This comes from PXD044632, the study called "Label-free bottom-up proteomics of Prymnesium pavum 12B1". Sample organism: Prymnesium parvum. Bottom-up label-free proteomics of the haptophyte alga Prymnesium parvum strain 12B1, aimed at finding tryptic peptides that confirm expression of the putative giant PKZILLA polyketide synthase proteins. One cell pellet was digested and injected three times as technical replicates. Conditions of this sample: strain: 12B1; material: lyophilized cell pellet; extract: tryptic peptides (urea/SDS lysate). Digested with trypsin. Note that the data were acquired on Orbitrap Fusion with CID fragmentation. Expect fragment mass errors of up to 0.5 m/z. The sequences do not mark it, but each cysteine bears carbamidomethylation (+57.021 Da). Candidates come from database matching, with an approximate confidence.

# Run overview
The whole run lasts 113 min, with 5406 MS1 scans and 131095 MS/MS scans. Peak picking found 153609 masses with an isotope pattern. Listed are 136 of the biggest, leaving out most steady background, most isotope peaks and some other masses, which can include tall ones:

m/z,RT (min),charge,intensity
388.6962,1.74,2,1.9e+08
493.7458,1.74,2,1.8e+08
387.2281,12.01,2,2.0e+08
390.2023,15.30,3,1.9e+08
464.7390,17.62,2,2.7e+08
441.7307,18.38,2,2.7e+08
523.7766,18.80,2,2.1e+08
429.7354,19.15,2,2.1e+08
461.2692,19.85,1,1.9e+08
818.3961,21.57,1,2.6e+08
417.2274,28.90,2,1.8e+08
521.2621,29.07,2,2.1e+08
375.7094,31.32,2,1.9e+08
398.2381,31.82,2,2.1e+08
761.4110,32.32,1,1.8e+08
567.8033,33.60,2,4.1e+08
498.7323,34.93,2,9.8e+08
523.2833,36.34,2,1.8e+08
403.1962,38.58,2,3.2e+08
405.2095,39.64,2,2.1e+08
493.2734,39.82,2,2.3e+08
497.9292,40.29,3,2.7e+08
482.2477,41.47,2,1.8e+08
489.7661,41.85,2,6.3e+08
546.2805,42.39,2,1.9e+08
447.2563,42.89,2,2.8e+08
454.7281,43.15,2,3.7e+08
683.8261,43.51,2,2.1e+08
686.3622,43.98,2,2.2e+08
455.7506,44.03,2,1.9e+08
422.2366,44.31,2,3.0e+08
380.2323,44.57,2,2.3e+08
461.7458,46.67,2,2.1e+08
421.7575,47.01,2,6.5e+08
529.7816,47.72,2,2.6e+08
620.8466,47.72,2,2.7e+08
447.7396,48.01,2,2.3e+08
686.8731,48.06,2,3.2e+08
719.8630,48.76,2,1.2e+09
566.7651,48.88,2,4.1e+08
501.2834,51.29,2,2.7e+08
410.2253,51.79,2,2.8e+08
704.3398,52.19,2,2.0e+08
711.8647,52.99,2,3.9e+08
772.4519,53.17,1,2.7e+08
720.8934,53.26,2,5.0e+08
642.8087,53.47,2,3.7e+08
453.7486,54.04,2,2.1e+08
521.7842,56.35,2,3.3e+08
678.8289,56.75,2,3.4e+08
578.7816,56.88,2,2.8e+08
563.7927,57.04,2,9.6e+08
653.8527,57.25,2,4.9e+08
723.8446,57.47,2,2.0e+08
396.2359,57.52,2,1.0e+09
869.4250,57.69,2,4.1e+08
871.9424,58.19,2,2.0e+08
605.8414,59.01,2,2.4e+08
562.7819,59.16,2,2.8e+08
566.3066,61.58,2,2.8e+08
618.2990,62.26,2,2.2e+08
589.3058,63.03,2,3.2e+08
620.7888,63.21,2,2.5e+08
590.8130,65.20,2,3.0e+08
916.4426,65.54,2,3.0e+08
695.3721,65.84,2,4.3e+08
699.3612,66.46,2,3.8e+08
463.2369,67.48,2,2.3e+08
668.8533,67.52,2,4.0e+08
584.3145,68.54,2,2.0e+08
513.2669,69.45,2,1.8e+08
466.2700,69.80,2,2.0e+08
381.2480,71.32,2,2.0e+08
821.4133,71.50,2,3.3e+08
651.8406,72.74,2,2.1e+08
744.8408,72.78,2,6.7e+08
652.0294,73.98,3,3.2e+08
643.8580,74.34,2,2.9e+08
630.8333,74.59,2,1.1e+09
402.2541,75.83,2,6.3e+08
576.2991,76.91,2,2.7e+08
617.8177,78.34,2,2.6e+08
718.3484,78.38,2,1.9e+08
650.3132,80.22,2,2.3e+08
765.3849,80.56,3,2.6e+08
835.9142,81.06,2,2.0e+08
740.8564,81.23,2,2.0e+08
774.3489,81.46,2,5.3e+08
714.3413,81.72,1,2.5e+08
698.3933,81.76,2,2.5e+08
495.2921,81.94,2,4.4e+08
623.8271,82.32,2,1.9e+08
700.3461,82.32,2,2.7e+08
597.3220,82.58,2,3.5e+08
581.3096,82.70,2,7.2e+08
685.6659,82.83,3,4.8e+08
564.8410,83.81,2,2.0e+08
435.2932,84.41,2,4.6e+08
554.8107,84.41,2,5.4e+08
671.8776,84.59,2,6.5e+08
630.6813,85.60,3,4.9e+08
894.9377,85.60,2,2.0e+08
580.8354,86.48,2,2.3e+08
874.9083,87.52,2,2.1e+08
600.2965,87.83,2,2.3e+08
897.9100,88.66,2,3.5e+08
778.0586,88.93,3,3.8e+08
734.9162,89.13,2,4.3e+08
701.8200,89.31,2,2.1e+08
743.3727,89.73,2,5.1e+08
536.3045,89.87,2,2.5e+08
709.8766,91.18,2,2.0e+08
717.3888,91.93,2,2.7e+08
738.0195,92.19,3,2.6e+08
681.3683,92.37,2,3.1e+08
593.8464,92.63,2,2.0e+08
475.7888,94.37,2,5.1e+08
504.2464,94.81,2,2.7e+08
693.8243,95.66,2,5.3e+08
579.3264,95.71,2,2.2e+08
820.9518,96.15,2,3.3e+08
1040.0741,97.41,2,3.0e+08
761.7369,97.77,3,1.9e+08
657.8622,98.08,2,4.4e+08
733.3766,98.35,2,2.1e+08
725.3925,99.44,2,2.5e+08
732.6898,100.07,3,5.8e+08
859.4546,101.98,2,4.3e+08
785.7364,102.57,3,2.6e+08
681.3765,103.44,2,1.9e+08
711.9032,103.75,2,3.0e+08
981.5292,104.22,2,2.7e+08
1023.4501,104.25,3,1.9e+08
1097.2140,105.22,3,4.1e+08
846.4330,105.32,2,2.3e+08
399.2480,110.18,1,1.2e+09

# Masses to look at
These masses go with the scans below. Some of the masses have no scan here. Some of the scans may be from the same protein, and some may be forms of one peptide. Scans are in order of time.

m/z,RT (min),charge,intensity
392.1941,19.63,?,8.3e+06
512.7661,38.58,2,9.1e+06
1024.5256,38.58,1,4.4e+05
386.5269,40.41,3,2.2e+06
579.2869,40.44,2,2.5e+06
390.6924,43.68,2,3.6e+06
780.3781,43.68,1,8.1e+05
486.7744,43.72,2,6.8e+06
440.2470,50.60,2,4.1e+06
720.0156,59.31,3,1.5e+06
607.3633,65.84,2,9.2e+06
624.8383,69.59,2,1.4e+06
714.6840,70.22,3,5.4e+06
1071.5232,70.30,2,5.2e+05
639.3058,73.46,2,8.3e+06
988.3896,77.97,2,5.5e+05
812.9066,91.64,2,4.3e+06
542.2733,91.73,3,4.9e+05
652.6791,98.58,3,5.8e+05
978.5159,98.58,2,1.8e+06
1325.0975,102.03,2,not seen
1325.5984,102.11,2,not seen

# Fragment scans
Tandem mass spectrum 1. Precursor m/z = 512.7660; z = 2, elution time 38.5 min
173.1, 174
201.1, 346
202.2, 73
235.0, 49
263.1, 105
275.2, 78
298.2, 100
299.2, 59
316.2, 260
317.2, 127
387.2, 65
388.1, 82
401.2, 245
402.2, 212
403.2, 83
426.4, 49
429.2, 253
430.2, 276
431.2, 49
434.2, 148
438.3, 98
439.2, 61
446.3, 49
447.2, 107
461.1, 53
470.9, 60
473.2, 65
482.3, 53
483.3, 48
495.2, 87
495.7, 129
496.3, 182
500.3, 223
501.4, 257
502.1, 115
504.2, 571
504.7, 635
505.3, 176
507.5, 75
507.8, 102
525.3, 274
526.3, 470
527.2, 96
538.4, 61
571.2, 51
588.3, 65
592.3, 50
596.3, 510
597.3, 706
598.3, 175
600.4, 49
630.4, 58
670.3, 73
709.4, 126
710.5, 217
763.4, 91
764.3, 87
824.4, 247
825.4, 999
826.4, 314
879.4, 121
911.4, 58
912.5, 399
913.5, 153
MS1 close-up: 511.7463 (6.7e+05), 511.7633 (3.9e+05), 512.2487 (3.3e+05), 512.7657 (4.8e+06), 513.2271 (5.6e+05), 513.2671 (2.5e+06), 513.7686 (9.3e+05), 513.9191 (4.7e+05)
Assigned peaks: 173.1: a2, 201.1: b2, 263.1: y4^2+, 275.2: y2, 298.2: b3-H2O, 316.2: b3, 401.2: a4, 429.2: b4, 438.3: y3, 482.3: b5-H2O, 500.3: b5, 504.2: prec-H2O^2+, 504.7: prec-NH3^2+, 525.3: y4, 596.3: y5, 709.4: y6, 824.4: y7, 911.4: y8
Possible sequences:
1. ISDIASYQK | 0.99
Source protein: T-complex protein 1 subunit eta (AB1Y20_012104, A0AB34IPZ6)

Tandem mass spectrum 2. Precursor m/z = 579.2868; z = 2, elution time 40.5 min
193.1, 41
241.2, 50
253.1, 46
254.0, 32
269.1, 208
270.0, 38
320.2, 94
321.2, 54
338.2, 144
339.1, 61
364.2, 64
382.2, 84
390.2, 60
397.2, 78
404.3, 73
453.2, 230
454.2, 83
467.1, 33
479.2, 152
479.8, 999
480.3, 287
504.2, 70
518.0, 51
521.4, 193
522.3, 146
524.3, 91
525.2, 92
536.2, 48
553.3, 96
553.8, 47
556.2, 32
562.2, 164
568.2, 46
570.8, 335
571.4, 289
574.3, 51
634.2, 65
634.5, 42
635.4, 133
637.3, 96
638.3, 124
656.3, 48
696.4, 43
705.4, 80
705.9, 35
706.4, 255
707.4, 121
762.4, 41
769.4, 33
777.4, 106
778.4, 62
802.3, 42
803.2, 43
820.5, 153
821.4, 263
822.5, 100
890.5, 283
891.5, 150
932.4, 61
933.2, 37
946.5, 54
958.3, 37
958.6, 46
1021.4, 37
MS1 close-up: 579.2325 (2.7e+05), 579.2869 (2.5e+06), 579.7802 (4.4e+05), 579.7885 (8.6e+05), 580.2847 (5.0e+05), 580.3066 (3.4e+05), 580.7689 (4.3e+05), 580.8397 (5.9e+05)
Assigned peaks: 320.2: b3-H2O, 338.2: b3, 390.2: y3, 453.2: b4, 454.2: b4 iso1, 479.2: y8^2+, 504.2: y4-NH3, 521.4: y4, 524.3: b5, 570.8: prec-H2O^2+, 634.5: y5, 637.3: b6, 705.4: y6, 802.3: y7-H2O, 820.5: y7
Possible sequences:
1. SLHDAIMNTR | 0.99
Source protein: T-complex protein 1 subunit eta (AB1Y20_012104, A0AB34IPZ6)

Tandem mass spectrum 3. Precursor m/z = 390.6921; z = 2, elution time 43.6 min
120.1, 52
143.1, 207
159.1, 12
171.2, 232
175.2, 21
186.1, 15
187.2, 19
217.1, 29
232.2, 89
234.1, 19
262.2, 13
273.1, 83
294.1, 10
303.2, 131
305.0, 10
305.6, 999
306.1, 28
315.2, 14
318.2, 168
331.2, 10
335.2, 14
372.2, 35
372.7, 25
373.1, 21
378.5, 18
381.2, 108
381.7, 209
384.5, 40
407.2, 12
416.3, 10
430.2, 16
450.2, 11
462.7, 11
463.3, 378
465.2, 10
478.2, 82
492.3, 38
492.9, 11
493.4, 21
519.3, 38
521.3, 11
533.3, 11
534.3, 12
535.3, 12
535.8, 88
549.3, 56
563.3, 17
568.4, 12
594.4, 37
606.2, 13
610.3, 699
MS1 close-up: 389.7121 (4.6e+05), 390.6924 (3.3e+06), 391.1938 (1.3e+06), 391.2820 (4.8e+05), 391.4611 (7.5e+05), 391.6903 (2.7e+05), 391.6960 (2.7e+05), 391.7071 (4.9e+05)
Assigned peaks: 120.1: F immonium, 143.1: a2, 171.2: b2, 175.2: y1, 232.2: y2, 303.2: y3, 305.6: y5^2+, 318.2: b3, 381.7: prec-H2O^2+, 463.3: y4, 478.2: b4, 549.3: b5, 610.3: y5
Possible sequences:
1. GLFCAGR | 0.99
Source protein: T-complex protein 1 subunit eta (AB1Y20_012104, A0AB34IPZ6)

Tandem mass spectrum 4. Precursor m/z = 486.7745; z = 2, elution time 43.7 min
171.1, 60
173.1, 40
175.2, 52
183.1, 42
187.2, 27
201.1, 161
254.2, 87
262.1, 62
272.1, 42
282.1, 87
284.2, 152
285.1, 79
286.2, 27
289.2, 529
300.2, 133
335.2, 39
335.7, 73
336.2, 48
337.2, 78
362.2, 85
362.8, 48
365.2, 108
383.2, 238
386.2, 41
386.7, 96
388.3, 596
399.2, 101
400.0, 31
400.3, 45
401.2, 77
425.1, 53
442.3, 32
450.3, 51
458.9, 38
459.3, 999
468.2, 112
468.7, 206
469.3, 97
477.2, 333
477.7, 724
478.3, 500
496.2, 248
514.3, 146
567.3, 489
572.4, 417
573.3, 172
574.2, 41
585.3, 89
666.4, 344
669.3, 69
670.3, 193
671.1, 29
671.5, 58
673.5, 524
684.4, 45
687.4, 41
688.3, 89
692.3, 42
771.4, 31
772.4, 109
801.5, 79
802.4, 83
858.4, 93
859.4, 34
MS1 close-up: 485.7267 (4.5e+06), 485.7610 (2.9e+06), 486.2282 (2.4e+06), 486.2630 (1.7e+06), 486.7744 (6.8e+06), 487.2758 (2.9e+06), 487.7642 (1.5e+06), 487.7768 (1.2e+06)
Assigned peaks: 173.1: a2, 175.2: y1, 183.1: b2-H2O, 201.1: b2, 282.1: b3-H2O, 289.2: y2, 300.2: b3, 337.2: y6^2+, 383.2: b4-H2O, 386.7: y7^2+, 388.3: y3, 401.2: b4, 442.3: y4-NH3, 459.3: y4, 477.7: prec-H2O^2+, 496.2: b5-H2O, 514.3: b5, 567.3: b6-H2O, 572.4: y5, 573.3: y5 iso1, 585.3: b6, 666.4: b7-H2O, 673.5: y6, 684.4: b7, 772.4: y7
Possible sequences:
1. EAVTLAVNR | 0.99
Source protein: T-complex protein 1 subunit eta (AB1Y20_012104, A0AB34IPZ6)

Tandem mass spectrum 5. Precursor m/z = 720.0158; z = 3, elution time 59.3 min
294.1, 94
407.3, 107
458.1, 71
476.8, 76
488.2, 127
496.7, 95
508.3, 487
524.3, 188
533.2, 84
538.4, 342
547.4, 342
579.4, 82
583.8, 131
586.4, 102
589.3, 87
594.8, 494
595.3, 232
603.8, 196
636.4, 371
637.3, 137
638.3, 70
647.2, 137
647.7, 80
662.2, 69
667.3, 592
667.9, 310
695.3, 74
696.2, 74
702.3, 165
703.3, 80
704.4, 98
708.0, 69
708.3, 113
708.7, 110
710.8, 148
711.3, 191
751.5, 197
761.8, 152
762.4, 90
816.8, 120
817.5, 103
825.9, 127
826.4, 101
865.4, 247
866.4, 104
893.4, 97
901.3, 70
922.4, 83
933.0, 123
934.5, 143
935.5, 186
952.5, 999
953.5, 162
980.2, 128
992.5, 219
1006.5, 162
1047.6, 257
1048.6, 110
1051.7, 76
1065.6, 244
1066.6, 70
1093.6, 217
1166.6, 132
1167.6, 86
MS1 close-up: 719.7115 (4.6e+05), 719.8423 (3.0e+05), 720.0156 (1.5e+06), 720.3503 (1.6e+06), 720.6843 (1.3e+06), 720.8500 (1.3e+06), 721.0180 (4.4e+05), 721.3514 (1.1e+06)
Assigned peaks: 294.1: y2, 407.3: y3, 476.8: y9^2+, 496.7: b9^2+, 508.3: y4, 533.2: y10^2+, 538.4: b10-H2O^2+, 547.4: b10^2+, 579.4: y5, 583.8: y11^2+, 594.8: b11-H2O^2+, 603.8: b11^2+, 636.4: y6, 637.3: y6 iso1, 647.7: b12^2+, 695.3: b13-H2O^2+, 704.4: b6-H2O or b13^2+, 751.5: y7, 761.8: b14^2+, 825.9: b16^2+, 865.4: y8, 866.4: y8 iso1, 893.4: b8, 933.0: b18^2+, 934.5: y9-H2O, 952.5: y9, 953.5: y9 iso1, 992.5: b9, 1006.5: b19^2+, 1047.6: y10-H2O, 1048.6: y10-H2O iso1, 1065.6: y10, 1066.6: y10 iso1, 1093.6: b10, 1166.6: y11, 1167.6: y11 iso1
Possible sequences:
1. LIHDENGNVTISNDGATLM[Oxidation]K | 0.99
Source protein: T-complex protein 1 subunit eta (AB1Y20_012104, A0AB34IPZ6)

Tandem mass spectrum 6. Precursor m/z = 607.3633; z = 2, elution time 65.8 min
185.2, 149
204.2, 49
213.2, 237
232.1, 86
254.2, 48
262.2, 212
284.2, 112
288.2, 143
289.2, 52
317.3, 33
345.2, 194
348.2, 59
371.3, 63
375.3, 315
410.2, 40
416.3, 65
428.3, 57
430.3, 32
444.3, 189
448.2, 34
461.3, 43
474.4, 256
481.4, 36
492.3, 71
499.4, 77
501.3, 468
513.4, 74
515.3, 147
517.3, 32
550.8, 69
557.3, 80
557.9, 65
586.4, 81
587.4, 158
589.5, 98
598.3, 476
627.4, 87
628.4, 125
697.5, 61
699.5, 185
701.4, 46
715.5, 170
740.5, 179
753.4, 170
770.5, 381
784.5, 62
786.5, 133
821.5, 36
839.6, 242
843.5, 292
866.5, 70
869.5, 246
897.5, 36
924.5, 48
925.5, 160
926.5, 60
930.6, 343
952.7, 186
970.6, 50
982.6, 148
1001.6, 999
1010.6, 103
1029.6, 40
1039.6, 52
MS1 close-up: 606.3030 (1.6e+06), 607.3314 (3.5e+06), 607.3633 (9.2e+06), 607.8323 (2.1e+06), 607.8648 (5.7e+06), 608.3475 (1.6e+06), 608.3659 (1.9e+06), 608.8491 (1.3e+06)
Assigned peaks: 185.2: a2, 213.2: b2, 262.2: y2, 284.2: b3, 371.3: b4, 375.3: y3, 410.2: b5-H2O, 428.3: b5, 474.4: y4, 481.4: b6-H2O, 499.4: b6, 501.3: y10^2+, 587.4: y5, 598.3: prec-H2O^2+, 627.4: b7, 697.5: y6-H2O, 715.5: y6, 740.5: b8, 786.5: y7, 821.5: b9-H2O, 839.6: b9, 843.5: y8, 930.6: y9, 952.7: b10, 1001.6: y10, 1039.6: b11
Possible sequences:
1. IVASGAQIVLSR | 0.99
Source protein: T-complex protein 1 subunit eta (AB1Y20_012104, A0AB34IPZ6)

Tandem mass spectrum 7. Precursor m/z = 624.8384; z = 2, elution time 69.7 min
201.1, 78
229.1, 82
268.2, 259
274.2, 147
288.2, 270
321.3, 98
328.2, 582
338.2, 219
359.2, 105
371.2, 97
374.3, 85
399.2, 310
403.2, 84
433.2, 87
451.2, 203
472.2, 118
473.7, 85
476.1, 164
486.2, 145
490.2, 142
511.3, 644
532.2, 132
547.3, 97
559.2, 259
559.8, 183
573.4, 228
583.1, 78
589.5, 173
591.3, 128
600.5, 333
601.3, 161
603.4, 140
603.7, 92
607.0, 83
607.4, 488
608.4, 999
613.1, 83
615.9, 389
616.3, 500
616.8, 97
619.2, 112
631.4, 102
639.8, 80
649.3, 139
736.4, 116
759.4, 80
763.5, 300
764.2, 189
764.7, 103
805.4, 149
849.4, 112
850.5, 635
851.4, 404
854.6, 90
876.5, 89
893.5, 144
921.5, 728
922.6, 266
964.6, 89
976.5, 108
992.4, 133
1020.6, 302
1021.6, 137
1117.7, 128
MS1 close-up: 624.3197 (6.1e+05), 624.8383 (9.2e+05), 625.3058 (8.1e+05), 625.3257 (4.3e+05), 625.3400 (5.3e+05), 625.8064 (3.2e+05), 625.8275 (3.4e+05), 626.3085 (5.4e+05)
Assigned peaks: 201.1: a2, 229.1: b2, 274.2: y2, 328.2: b3, 371.2: a4, 399.2: b4, 472.2: y4, 486.2: b5, 600.5: y5, 615.9: prec-H2O^2+, 631.4: b6-H2O, 649.3: b6, 759.4: b7-H2O, 763.5: y6, 850.5: y7, 851.4: y7 iso1, 876.5: b8, 921.5: y8, 922.6: y8 iso1, 1020.6: y9, 1021.6: y9 iso1, 1117.7: y10
Possible sequences:
1. MPVASYQVVVR | 0.99
Source protein: NAD-dependent epimerase/dehydratase domain-containing protein (AB1Y20_022982, A0AB34JD28)

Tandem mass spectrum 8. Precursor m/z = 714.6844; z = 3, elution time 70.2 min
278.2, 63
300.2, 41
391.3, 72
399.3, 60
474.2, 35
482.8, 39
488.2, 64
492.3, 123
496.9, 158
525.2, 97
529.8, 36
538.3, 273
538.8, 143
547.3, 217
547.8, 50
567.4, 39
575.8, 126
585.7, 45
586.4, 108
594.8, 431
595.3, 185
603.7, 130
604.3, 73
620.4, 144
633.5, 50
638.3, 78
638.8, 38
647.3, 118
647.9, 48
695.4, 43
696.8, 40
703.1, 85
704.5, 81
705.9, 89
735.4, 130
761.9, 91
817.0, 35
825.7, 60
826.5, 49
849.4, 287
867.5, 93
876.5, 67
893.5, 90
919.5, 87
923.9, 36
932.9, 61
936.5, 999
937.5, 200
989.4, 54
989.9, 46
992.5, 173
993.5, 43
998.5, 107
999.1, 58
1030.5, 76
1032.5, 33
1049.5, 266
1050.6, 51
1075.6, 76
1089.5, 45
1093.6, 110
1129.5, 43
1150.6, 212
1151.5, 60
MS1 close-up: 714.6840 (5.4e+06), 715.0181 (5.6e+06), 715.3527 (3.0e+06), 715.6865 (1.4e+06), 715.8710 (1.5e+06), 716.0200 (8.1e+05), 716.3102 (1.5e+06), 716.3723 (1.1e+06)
Compared with scan 5, the neutral mass is about 15.99 Da lighter. The peaks in common include scan 5's b9, b9^2+, b10, b10^2+, b11^2+, b12^2+, b14^2+ and b18^2+. Moved by the same mass, divided by the ion's charge: that scan's b19^2+ to 998.5, y2 to 278.2, y3 to 391.3, y4 to 492.3, y6 to 620.4.
Assigned peaks: 278.2: y2, 391.3: y3, 492.3: y4, 496.9: b9^2+, 525.2: y10^2+, 538.3: b10-H2O^2+, 547.3: b10^2+, 575.8: y11^2+, 594.8: b11-H2O^2+, 603.7: b11^2+, 620.4: y6, 647.3: b12^2+, 695.4: b13-H2O^2+, 704.5: b13^2+, 735.4: y7, 761.9: b14^2+, 849.4: y8, 867.5: b17-H2O^2+, 893.5: b8, 919.5: y9-NH3, 932.9: b18^2+, 936.5: y9, 937.5: y9 iso1, 992.5: b9, 993.5: b9 iso1, 998.5: b19^2+, 1032.5: y10-NH3, 1049.5: y10, 1050.6: y10 iso1, 1075.6: b10-H2O, 1093.6: b10, 1150.6: y11, 1151.5: y11 iso1
Possible sequences:
1. LIHDENGNVTISNDGATLMK | 0.99
Source protein: T-complex protein 1 subunit eta (AB1Y20_012104, A0AB34IPZ6)

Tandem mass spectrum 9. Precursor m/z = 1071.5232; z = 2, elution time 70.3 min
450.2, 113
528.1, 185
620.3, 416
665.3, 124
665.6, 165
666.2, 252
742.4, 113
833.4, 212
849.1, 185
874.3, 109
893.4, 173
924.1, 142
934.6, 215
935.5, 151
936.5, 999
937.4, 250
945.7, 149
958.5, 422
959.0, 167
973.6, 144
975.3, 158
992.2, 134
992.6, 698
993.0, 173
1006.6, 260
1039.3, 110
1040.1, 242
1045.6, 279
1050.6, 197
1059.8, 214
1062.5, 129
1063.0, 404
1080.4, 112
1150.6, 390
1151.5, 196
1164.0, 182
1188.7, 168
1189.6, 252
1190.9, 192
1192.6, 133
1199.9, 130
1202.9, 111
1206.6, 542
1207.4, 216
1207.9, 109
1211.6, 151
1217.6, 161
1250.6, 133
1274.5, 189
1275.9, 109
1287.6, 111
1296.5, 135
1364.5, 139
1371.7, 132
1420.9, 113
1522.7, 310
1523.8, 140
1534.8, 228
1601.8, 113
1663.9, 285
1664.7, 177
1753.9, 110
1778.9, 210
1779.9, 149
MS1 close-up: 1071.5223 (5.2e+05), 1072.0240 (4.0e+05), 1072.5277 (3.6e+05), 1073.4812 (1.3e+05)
Same neutral mass as scan 8, at another charge and at about the same time. Recurring here: that scan's b8, b9, y6, y9 and y11.
Assigned peaks: 620.3: y6, 893.4: b8, 936.5: y9, 937.4: y9 iso1, 958.5: y18^2+, 992.6: b9, 1063.0: prec-H2O^2+, 1150.6: y11, 1151.5: y11 iso1, 1188.7: b11-H2O, 1189.6: b11-NH3, 1206.6: b11, 1207.4: b11 iso1, 1420.9: y14, 1522.7: b14, 1523.8: b14 iso1, 1534.8: y15, 1663.9: y16, 1778.9: y17, 1779.9: y17 iso1
Possible sequences:
1. LIHDENGNVTISNDGATLMK | 0.99
Source protein: T-complex protein 1 subunit eta (AB1Y20_012104, A0AB34IPZ6)

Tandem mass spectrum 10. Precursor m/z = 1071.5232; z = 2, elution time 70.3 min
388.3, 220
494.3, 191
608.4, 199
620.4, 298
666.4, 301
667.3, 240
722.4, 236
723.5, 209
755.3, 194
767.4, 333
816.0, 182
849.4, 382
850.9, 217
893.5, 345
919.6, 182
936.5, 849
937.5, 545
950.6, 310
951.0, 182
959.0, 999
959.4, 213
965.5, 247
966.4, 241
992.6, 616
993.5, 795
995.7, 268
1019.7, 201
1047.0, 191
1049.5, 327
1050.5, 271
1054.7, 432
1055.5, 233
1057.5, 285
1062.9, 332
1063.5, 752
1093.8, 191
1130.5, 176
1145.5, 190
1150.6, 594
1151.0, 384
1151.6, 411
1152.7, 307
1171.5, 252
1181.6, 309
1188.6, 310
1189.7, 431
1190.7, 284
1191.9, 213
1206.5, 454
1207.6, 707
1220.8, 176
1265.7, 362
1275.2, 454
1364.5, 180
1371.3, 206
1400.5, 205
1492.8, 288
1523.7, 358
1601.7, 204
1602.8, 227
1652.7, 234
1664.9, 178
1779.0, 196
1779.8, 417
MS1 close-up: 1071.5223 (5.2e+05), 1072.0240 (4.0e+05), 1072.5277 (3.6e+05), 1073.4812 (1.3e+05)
The same precursor as scan 9 and at about the same time. The peaks in common include that scan's b8, b9, y6, y9, y11 and y17.
Assigned peaks: 608.4: b5, 620.4: y6, 722.4: b6, 849.4: y8, 893.5: b8, 936.5: y9, 937.5: y9 iso1, 992.6: b9, 1049.5: y10, 1050.5: y10 iso1, 1062.9: prec-H2O^2+, 1150.6: y11, 1779.0: y17
Possible sequences:
1. LIHDENGNVTISNDGATLMK | 0.90
Source protein: T-complex protein 1 subunit eta (AB1Y20_012104, A0AB34IPZ6)

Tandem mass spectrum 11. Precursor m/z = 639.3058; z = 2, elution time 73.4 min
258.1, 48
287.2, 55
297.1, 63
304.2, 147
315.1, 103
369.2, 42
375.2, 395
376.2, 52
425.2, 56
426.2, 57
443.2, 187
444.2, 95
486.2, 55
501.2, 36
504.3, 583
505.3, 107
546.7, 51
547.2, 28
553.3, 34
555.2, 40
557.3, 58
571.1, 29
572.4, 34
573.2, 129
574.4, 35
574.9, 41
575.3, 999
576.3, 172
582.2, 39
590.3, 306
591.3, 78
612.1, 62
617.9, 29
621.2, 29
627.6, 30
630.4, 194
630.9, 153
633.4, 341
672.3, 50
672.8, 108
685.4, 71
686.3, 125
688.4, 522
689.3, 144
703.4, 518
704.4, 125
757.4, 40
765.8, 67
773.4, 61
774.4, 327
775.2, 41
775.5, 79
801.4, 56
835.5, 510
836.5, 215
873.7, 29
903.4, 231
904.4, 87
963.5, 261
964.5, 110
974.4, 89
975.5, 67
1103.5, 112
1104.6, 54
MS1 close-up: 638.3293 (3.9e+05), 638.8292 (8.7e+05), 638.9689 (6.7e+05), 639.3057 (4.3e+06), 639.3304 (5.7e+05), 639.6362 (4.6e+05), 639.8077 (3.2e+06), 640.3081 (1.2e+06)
Assigned peaks: 297.1: b4-H2O, 304.2: y2, 315.1: b4, 375.2: y3, 376.2: y3 iso1, 425.2: b5-H2O, 426.2: b5-NH3, 443.2: b5, 486.2: y4-H2O, 504.3: y4, 505.3: y4 iso1, 557.3: y5-H2O, 572.4: b6-H2O, 573.2: b6-NH3, 574.4: b6-NH3 iso1, 575.3: y5, 576.3: y5 iso1, 590.3: b6, 591.3: b6 iso1, 630.4: prec-H2O^2+, 685.4: b7-H2O, 686.3: b7-NH3, 688.4: y6, 689.3: y6 iso1, 703.4: b7, 704.4: b7 iso1, 757.4: b8-NH3, 774.4: b8, 775.2: b8 iso1, 835.5: y7, 836.5: y7 iso1, 903.4: b9, 904.4: b9 iso1, 963.5: y8, 964.5: y8 iso1, 974.4: b10, 975.5: b10 iso1, 1103.5: b11, 1104.6: b11 iso1
Possible sequences:
1. GGAEQFIAEAER | 0.99
Source protein: T-complex protein 1 subunit eta (AB1Y20_012104, A0AB34IPZ6)

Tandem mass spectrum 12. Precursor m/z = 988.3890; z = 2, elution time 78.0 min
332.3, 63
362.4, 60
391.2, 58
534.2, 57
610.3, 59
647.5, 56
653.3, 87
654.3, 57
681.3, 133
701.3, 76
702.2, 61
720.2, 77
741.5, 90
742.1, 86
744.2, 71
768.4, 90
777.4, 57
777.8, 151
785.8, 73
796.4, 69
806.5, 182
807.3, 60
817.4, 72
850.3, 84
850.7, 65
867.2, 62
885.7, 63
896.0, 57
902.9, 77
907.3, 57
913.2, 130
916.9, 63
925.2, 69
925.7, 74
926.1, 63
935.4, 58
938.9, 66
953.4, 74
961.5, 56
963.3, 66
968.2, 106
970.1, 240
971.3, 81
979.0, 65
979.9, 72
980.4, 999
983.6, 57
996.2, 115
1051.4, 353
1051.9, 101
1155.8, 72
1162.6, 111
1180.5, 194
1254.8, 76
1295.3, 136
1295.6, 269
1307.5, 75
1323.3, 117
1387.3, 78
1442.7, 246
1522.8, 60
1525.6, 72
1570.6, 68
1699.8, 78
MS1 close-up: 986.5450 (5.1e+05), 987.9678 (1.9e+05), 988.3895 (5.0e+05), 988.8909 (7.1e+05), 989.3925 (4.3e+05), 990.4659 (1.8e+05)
Assigned peaks: 534.2: b5, 653.3: y5, 681.3: b6, 768.4: y6, 785.8: y14^2+, 796.4: b7, 850.3: y15^2+, 907.3: b8-H2O, 925.2: b8, 963.3: y8-NH3, 980.4: y8, 996.2: b9, 1051.4: y9, 1162.6: y10-H2O, 1180.5: y10, 1295.6: y11, 1323.3: b12, 1442.7: y12, 1570.6: y14, 1699.8: y15
Possible sequences:
1. FEEGAFDEAPDDEYDAR | 0.99
Source protein: WW domain-containing protein (AB1Y20_008113, A0AB34IVN4)

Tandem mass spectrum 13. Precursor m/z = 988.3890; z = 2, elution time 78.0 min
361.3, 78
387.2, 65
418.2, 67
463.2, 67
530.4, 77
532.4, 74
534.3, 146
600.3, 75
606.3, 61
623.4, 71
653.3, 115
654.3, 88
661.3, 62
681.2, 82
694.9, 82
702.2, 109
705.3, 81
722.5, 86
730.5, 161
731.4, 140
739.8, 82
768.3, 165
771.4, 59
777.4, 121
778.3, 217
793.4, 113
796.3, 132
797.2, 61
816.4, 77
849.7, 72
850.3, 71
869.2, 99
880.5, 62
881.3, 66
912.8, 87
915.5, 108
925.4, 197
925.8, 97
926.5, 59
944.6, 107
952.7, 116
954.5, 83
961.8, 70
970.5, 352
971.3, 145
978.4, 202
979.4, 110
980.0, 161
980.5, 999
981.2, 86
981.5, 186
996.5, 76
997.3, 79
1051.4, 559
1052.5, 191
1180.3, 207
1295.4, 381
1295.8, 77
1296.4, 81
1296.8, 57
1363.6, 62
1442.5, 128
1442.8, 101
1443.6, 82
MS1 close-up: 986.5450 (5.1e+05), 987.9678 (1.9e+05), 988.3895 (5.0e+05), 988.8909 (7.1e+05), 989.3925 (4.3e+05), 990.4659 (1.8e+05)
The same precursor as scan 12 and at about the same time. Recurring here: that scan's y5, y6, y8, y9, y10, y11, y12 and y15^2+.
Assigned peaks: 361.3: y3, 463.2: b4, 534.3: b5, 653.3: y5, 681.2: b6, 768.3: y6, 778.3: b7-H2O, 796.3: b7, 797.2: b7 iso1, 850.3: y15^2+, 925.4: b8, 978.4: b9-H2O, 980.5: y8, 996.5: b9, 1051.4: y9, 1052.5: y9 iso1, 1180.3: y10, 1295.4: y11, 1442.5: y12
Possible sequences:
1. FEEGAFDEAPDDEYDAR | 0.99
Source protein: WW domain-containing protein (AB1Y20_008113, A0AB34IVN4)

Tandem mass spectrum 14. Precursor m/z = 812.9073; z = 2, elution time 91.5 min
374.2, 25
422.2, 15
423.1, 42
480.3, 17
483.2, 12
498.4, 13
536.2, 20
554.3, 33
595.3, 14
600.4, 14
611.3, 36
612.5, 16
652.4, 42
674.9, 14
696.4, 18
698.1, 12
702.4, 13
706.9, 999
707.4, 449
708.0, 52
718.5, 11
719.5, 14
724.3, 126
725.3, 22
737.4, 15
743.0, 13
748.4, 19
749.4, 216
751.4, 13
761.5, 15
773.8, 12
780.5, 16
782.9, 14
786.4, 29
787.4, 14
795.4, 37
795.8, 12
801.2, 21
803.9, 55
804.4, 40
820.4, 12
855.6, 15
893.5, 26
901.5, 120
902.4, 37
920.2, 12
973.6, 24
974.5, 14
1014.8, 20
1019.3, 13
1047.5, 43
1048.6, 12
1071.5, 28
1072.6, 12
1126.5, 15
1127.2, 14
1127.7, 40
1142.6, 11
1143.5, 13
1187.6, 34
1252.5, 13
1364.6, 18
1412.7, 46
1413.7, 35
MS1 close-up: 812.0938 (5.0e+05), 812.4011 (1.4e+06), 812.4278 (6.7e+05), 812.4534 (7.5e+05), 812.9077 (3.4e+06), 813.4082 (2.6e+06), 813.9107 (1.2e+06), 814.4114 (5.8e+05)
Assigned peaks: 374.2: y3, 554.3: b6, 611.3: b7, 707.4: b8-NH3 or y14^2+, 724.3: b8, 725.3: b8 iso1, 786.4: y7, 787.4: y7 iso1, 803.9: prec-H2O^2+, 901.5: y8, 902.4: y8 iso1, 1071.5: y10, 1072.6: y10 iso1
Possible sequences:
1. [Gln->pyro-Glu]-QVSANAGIDPTDVLNK | 0.99
Source protein: T-complex protein 1 subunit eta (AB1Y20_012104, A0AB34IPZ6)

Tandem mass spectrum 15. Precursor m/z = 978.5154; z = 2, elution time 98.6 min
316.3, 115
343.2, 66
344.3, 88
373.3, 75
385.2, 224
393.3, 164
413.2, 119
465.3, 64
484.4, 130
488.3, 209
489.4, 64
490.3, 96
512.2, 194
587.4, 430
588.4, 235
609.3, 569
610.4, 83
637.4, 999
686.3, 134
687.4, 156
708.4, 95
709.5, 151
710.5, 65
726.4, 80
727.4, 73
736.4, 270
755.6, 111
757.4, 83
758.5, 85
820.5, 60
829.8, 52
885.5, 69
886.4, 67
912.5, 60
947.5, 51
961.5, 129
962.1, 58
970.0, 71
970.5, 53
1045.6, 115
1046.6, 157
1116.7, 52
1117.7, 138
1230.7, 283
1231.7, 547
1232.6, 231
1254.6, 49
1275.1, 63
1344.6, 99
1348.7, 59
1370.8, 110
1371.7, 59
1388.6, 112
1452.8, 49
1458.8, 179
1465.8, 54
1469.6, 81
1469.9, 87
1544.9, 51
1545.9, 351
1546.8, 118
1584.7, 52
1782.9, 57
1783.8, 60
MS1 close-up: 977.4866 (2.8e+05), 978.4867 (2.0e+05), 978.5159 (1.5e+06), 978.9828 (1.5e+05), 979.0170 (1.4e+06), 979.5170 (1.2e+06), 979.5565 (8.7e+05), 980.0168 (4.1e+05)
Assigned peaks: 373.3: y3, 488.3: y4, 489.4: y4 iso1, 587.4: y5, 686.3: y6, 708.4: b7-H2O, 709.5: b7-NH3, 710.5: b7-NH3 iso1, 726.4: b7, 757.4: y7, 820.5: y15-H2O^2+, 885.5: y8, 1045.6: y9, 1116.7: y10, 1230.7: y11, 1544.9: y14
Possible sequences:
1. GQLISNINACQAVVDVVR | 0.99
Source protein: T-complex protein 1 subunit eta (AB1Y20_012104, A0AB34IPZ6)

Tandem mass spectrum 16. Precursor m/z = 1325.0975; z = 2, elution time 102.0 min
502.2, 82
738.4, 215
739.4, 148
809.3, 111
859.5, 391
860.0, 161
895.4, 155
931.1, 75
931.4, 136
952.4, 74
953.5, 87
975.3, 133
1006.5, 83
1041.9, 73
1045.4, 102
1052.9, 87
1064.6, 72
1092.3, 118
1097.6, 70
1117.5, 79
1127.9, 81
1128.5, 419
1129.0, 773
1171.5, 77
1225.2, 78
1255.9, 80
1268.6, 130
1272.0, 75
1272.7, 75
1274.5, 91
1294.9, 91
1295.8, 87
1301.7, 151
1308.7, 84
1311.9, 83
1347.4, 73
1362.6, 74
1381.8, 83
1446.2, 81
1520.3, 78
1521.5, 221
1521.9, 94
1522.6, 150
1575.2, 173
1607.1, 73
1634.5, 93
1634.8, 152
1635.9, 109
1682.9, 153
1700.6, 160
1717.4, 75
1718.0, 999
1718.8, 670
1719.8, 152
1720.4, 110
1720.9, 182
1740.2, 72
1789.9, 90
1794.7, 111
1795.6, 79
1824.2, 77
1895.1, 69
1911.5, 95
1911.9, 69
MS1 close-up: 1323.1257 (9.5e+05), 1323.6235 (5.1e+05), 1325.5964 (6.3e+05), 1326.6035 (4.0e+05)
Assigned peaks: 738.4: y6, 809.3: y7, 1064.6: y10-H2O, 1129.0: b10, 1268.6: y12, 1381.8: b13, 1521.5: y15, 1634.8: y16, 1635.9: y16 iso1, 1682.9: b16, 1794.7: y17, 1795.6: y17 iso1, 1911.9: b19
Possible sequences:
1. FLFTSSTACLGPVADDSAAPDDYTK | 0.90
Source protein: NAD-dependent epimerase/dehydratase domain-containing protein (AB1Y20_022982, A0AB34JD28)

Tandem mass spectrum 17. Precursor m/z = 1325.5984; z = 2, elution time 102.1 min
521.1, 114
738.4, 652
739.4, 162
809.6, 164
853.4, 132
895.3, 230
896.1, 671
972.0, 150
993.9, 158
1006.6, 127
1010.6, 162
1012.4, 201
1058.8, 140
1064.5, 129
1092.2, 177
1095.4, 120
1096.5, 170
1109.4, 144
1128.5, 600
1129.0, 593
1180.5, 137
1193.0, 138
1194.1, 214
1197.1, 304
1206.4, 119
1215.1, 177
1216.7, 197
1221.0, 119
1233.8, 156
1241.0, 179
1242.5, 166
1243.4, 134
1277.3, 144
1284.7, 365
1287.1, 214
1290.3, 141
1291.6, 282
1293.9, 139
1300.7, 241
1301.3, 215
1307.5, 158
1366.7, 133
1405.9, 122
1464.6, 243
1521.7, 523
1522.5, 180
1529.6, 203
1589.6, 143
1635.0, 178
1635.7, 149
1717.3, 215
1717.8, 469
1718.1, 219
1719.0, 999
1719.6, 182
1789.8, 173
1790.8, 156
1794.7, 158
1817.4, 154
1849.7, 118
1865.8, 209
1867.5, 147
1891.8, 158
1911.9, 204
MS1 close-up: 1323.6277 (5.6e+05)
Assigned peaks: 738.4: y6, 739.4: y6 iso1, 1064.5: y10-H2O, 1128.5: b10, 1180.5: y11-NH3, 1464.6: y14, 1521.7: y15, 1522.5: y15 iso1, 1794.7: y17, 1865.8: y18, 1911.9: b19
Possible sequences:
1. FLFTSSTACLGPVADDSAAPDDYTK with an M+1 precursor | 0.90
Source protein: NAD-dependent epimerase/dehydratase domain-containing protein (AB1Y20_022982, A0AB34JD28)

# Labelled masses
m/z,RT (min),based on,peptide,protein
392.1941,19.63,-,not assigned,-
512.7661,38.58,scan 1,ISDIASYQK,T-complex protein 1 subunit eta (A0AB34IPZ6)
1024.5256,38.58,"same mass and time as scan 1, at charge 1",ISDIASYQK,T-complex protein 1 subunit eta (A0AB34IPZ6)
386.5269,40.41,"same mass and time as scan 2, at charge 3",SLHDAIMNTR,T-complex protein 1 subunit eta (A0AB34IPZ6)
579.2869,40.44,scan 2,SLHDAIMNTR,T-complex protein 1 subunit eta (A0AB34IPZ6)
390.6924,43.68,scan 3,GLFCAGR,T-complex protein 1 subunit eta (A0AB34IPZ6)
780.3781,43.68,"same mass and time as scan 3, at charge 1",GLFCAGR,T-complex protein 1 subunit eta (A0AB34IPZ6)
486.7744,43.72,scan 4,EAVTLAVNR,T-complex protein 1 subunit eta (A0AB34IPZ6)
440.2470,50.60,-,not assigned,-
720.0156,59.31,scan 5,LIHDENGNVTISNDGATLM[Oxidation]K,T-complex protein 1 subunit eta (A0AB34IPZ6)
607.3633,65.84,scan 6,IVASGAQIVLSR,T-complex protein 1 subunit eta (A0AB34IPZ6)
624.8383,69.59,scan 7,MPVASYQVVVR,NAD-dependent epimerase/dehydratase domain-containing protein (A0AB34JD28)
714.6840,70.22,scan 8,LIHDENGNVTISNDGATLMK,T-complex protein 1 subunit eta (A0AB34IPZ6)
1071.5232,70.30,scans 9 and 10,LIHDENGNVTISNDGATLMK,T-complex protein 1 subunit eta (A0AB34IPZ6)
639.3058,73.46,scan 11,GGAEQFIAEAER,T-complex protein 1 subunit eta (A0AB34IPZ6)
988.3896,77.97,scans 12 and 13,FEEGAFDEAPDDEYDAR,WW domain-containing protein (A0AB34IVN4)
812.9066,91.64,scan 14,[Gln->pyro-Glu]-QVSANAGIDPTDVLNK,T-complex protein 1 subunit eta (A0AB34IPZ6)
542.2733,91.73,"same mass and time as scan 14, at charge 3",[Gln->pyro-Glu]-QVSANAGIDPTDVLNK,T-complex protein 1 subunit eta (A0AB34IPZ6)
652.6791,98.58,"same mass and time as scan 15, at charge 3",GQLISNINACQAVVDVVR,T-complex protein 1 subunit eta (A0AB34IPZ6)
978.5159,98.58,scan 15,GQLISNINACQAVVDVVR,T-complex protein 1 subunit eta (A0AB34IPZ6)
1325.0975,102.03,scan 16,FLFTSSTACLGPVADDSAAPDDYTK,NAD-dependent epimerase/dehydratase domain-containing protein (A0AB34JD28)
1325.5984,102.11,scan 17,FLFTSSTACLGPVADDSAAPDDYTK with an M+1 precursor,NAD-dependent epimerase/dehydratase domain-containing protein (A0AB34JD28)

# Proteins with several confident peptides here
- Scans 1, 2, 3, 4, 5, 6, 8, 9, 10, 11, 14 and 15: 9 peptides of T-complex protein 1 subunit eta (AB1Y20_012104, A0AB34IPZ6). These scans cover residues 26-43, 54-73, 133-141, 263-271, 287-298, 313-319, 382-403 and 454-469 of its 562 residues.
- Scans 7, 16 and 17: 2 peptides of NAD-dependent epimerase/dehydratase domain-containing protein (AB1Y20_022982, A0AB34JD28). These scans cover residues 129-153 and 228-238 of its 349 residues.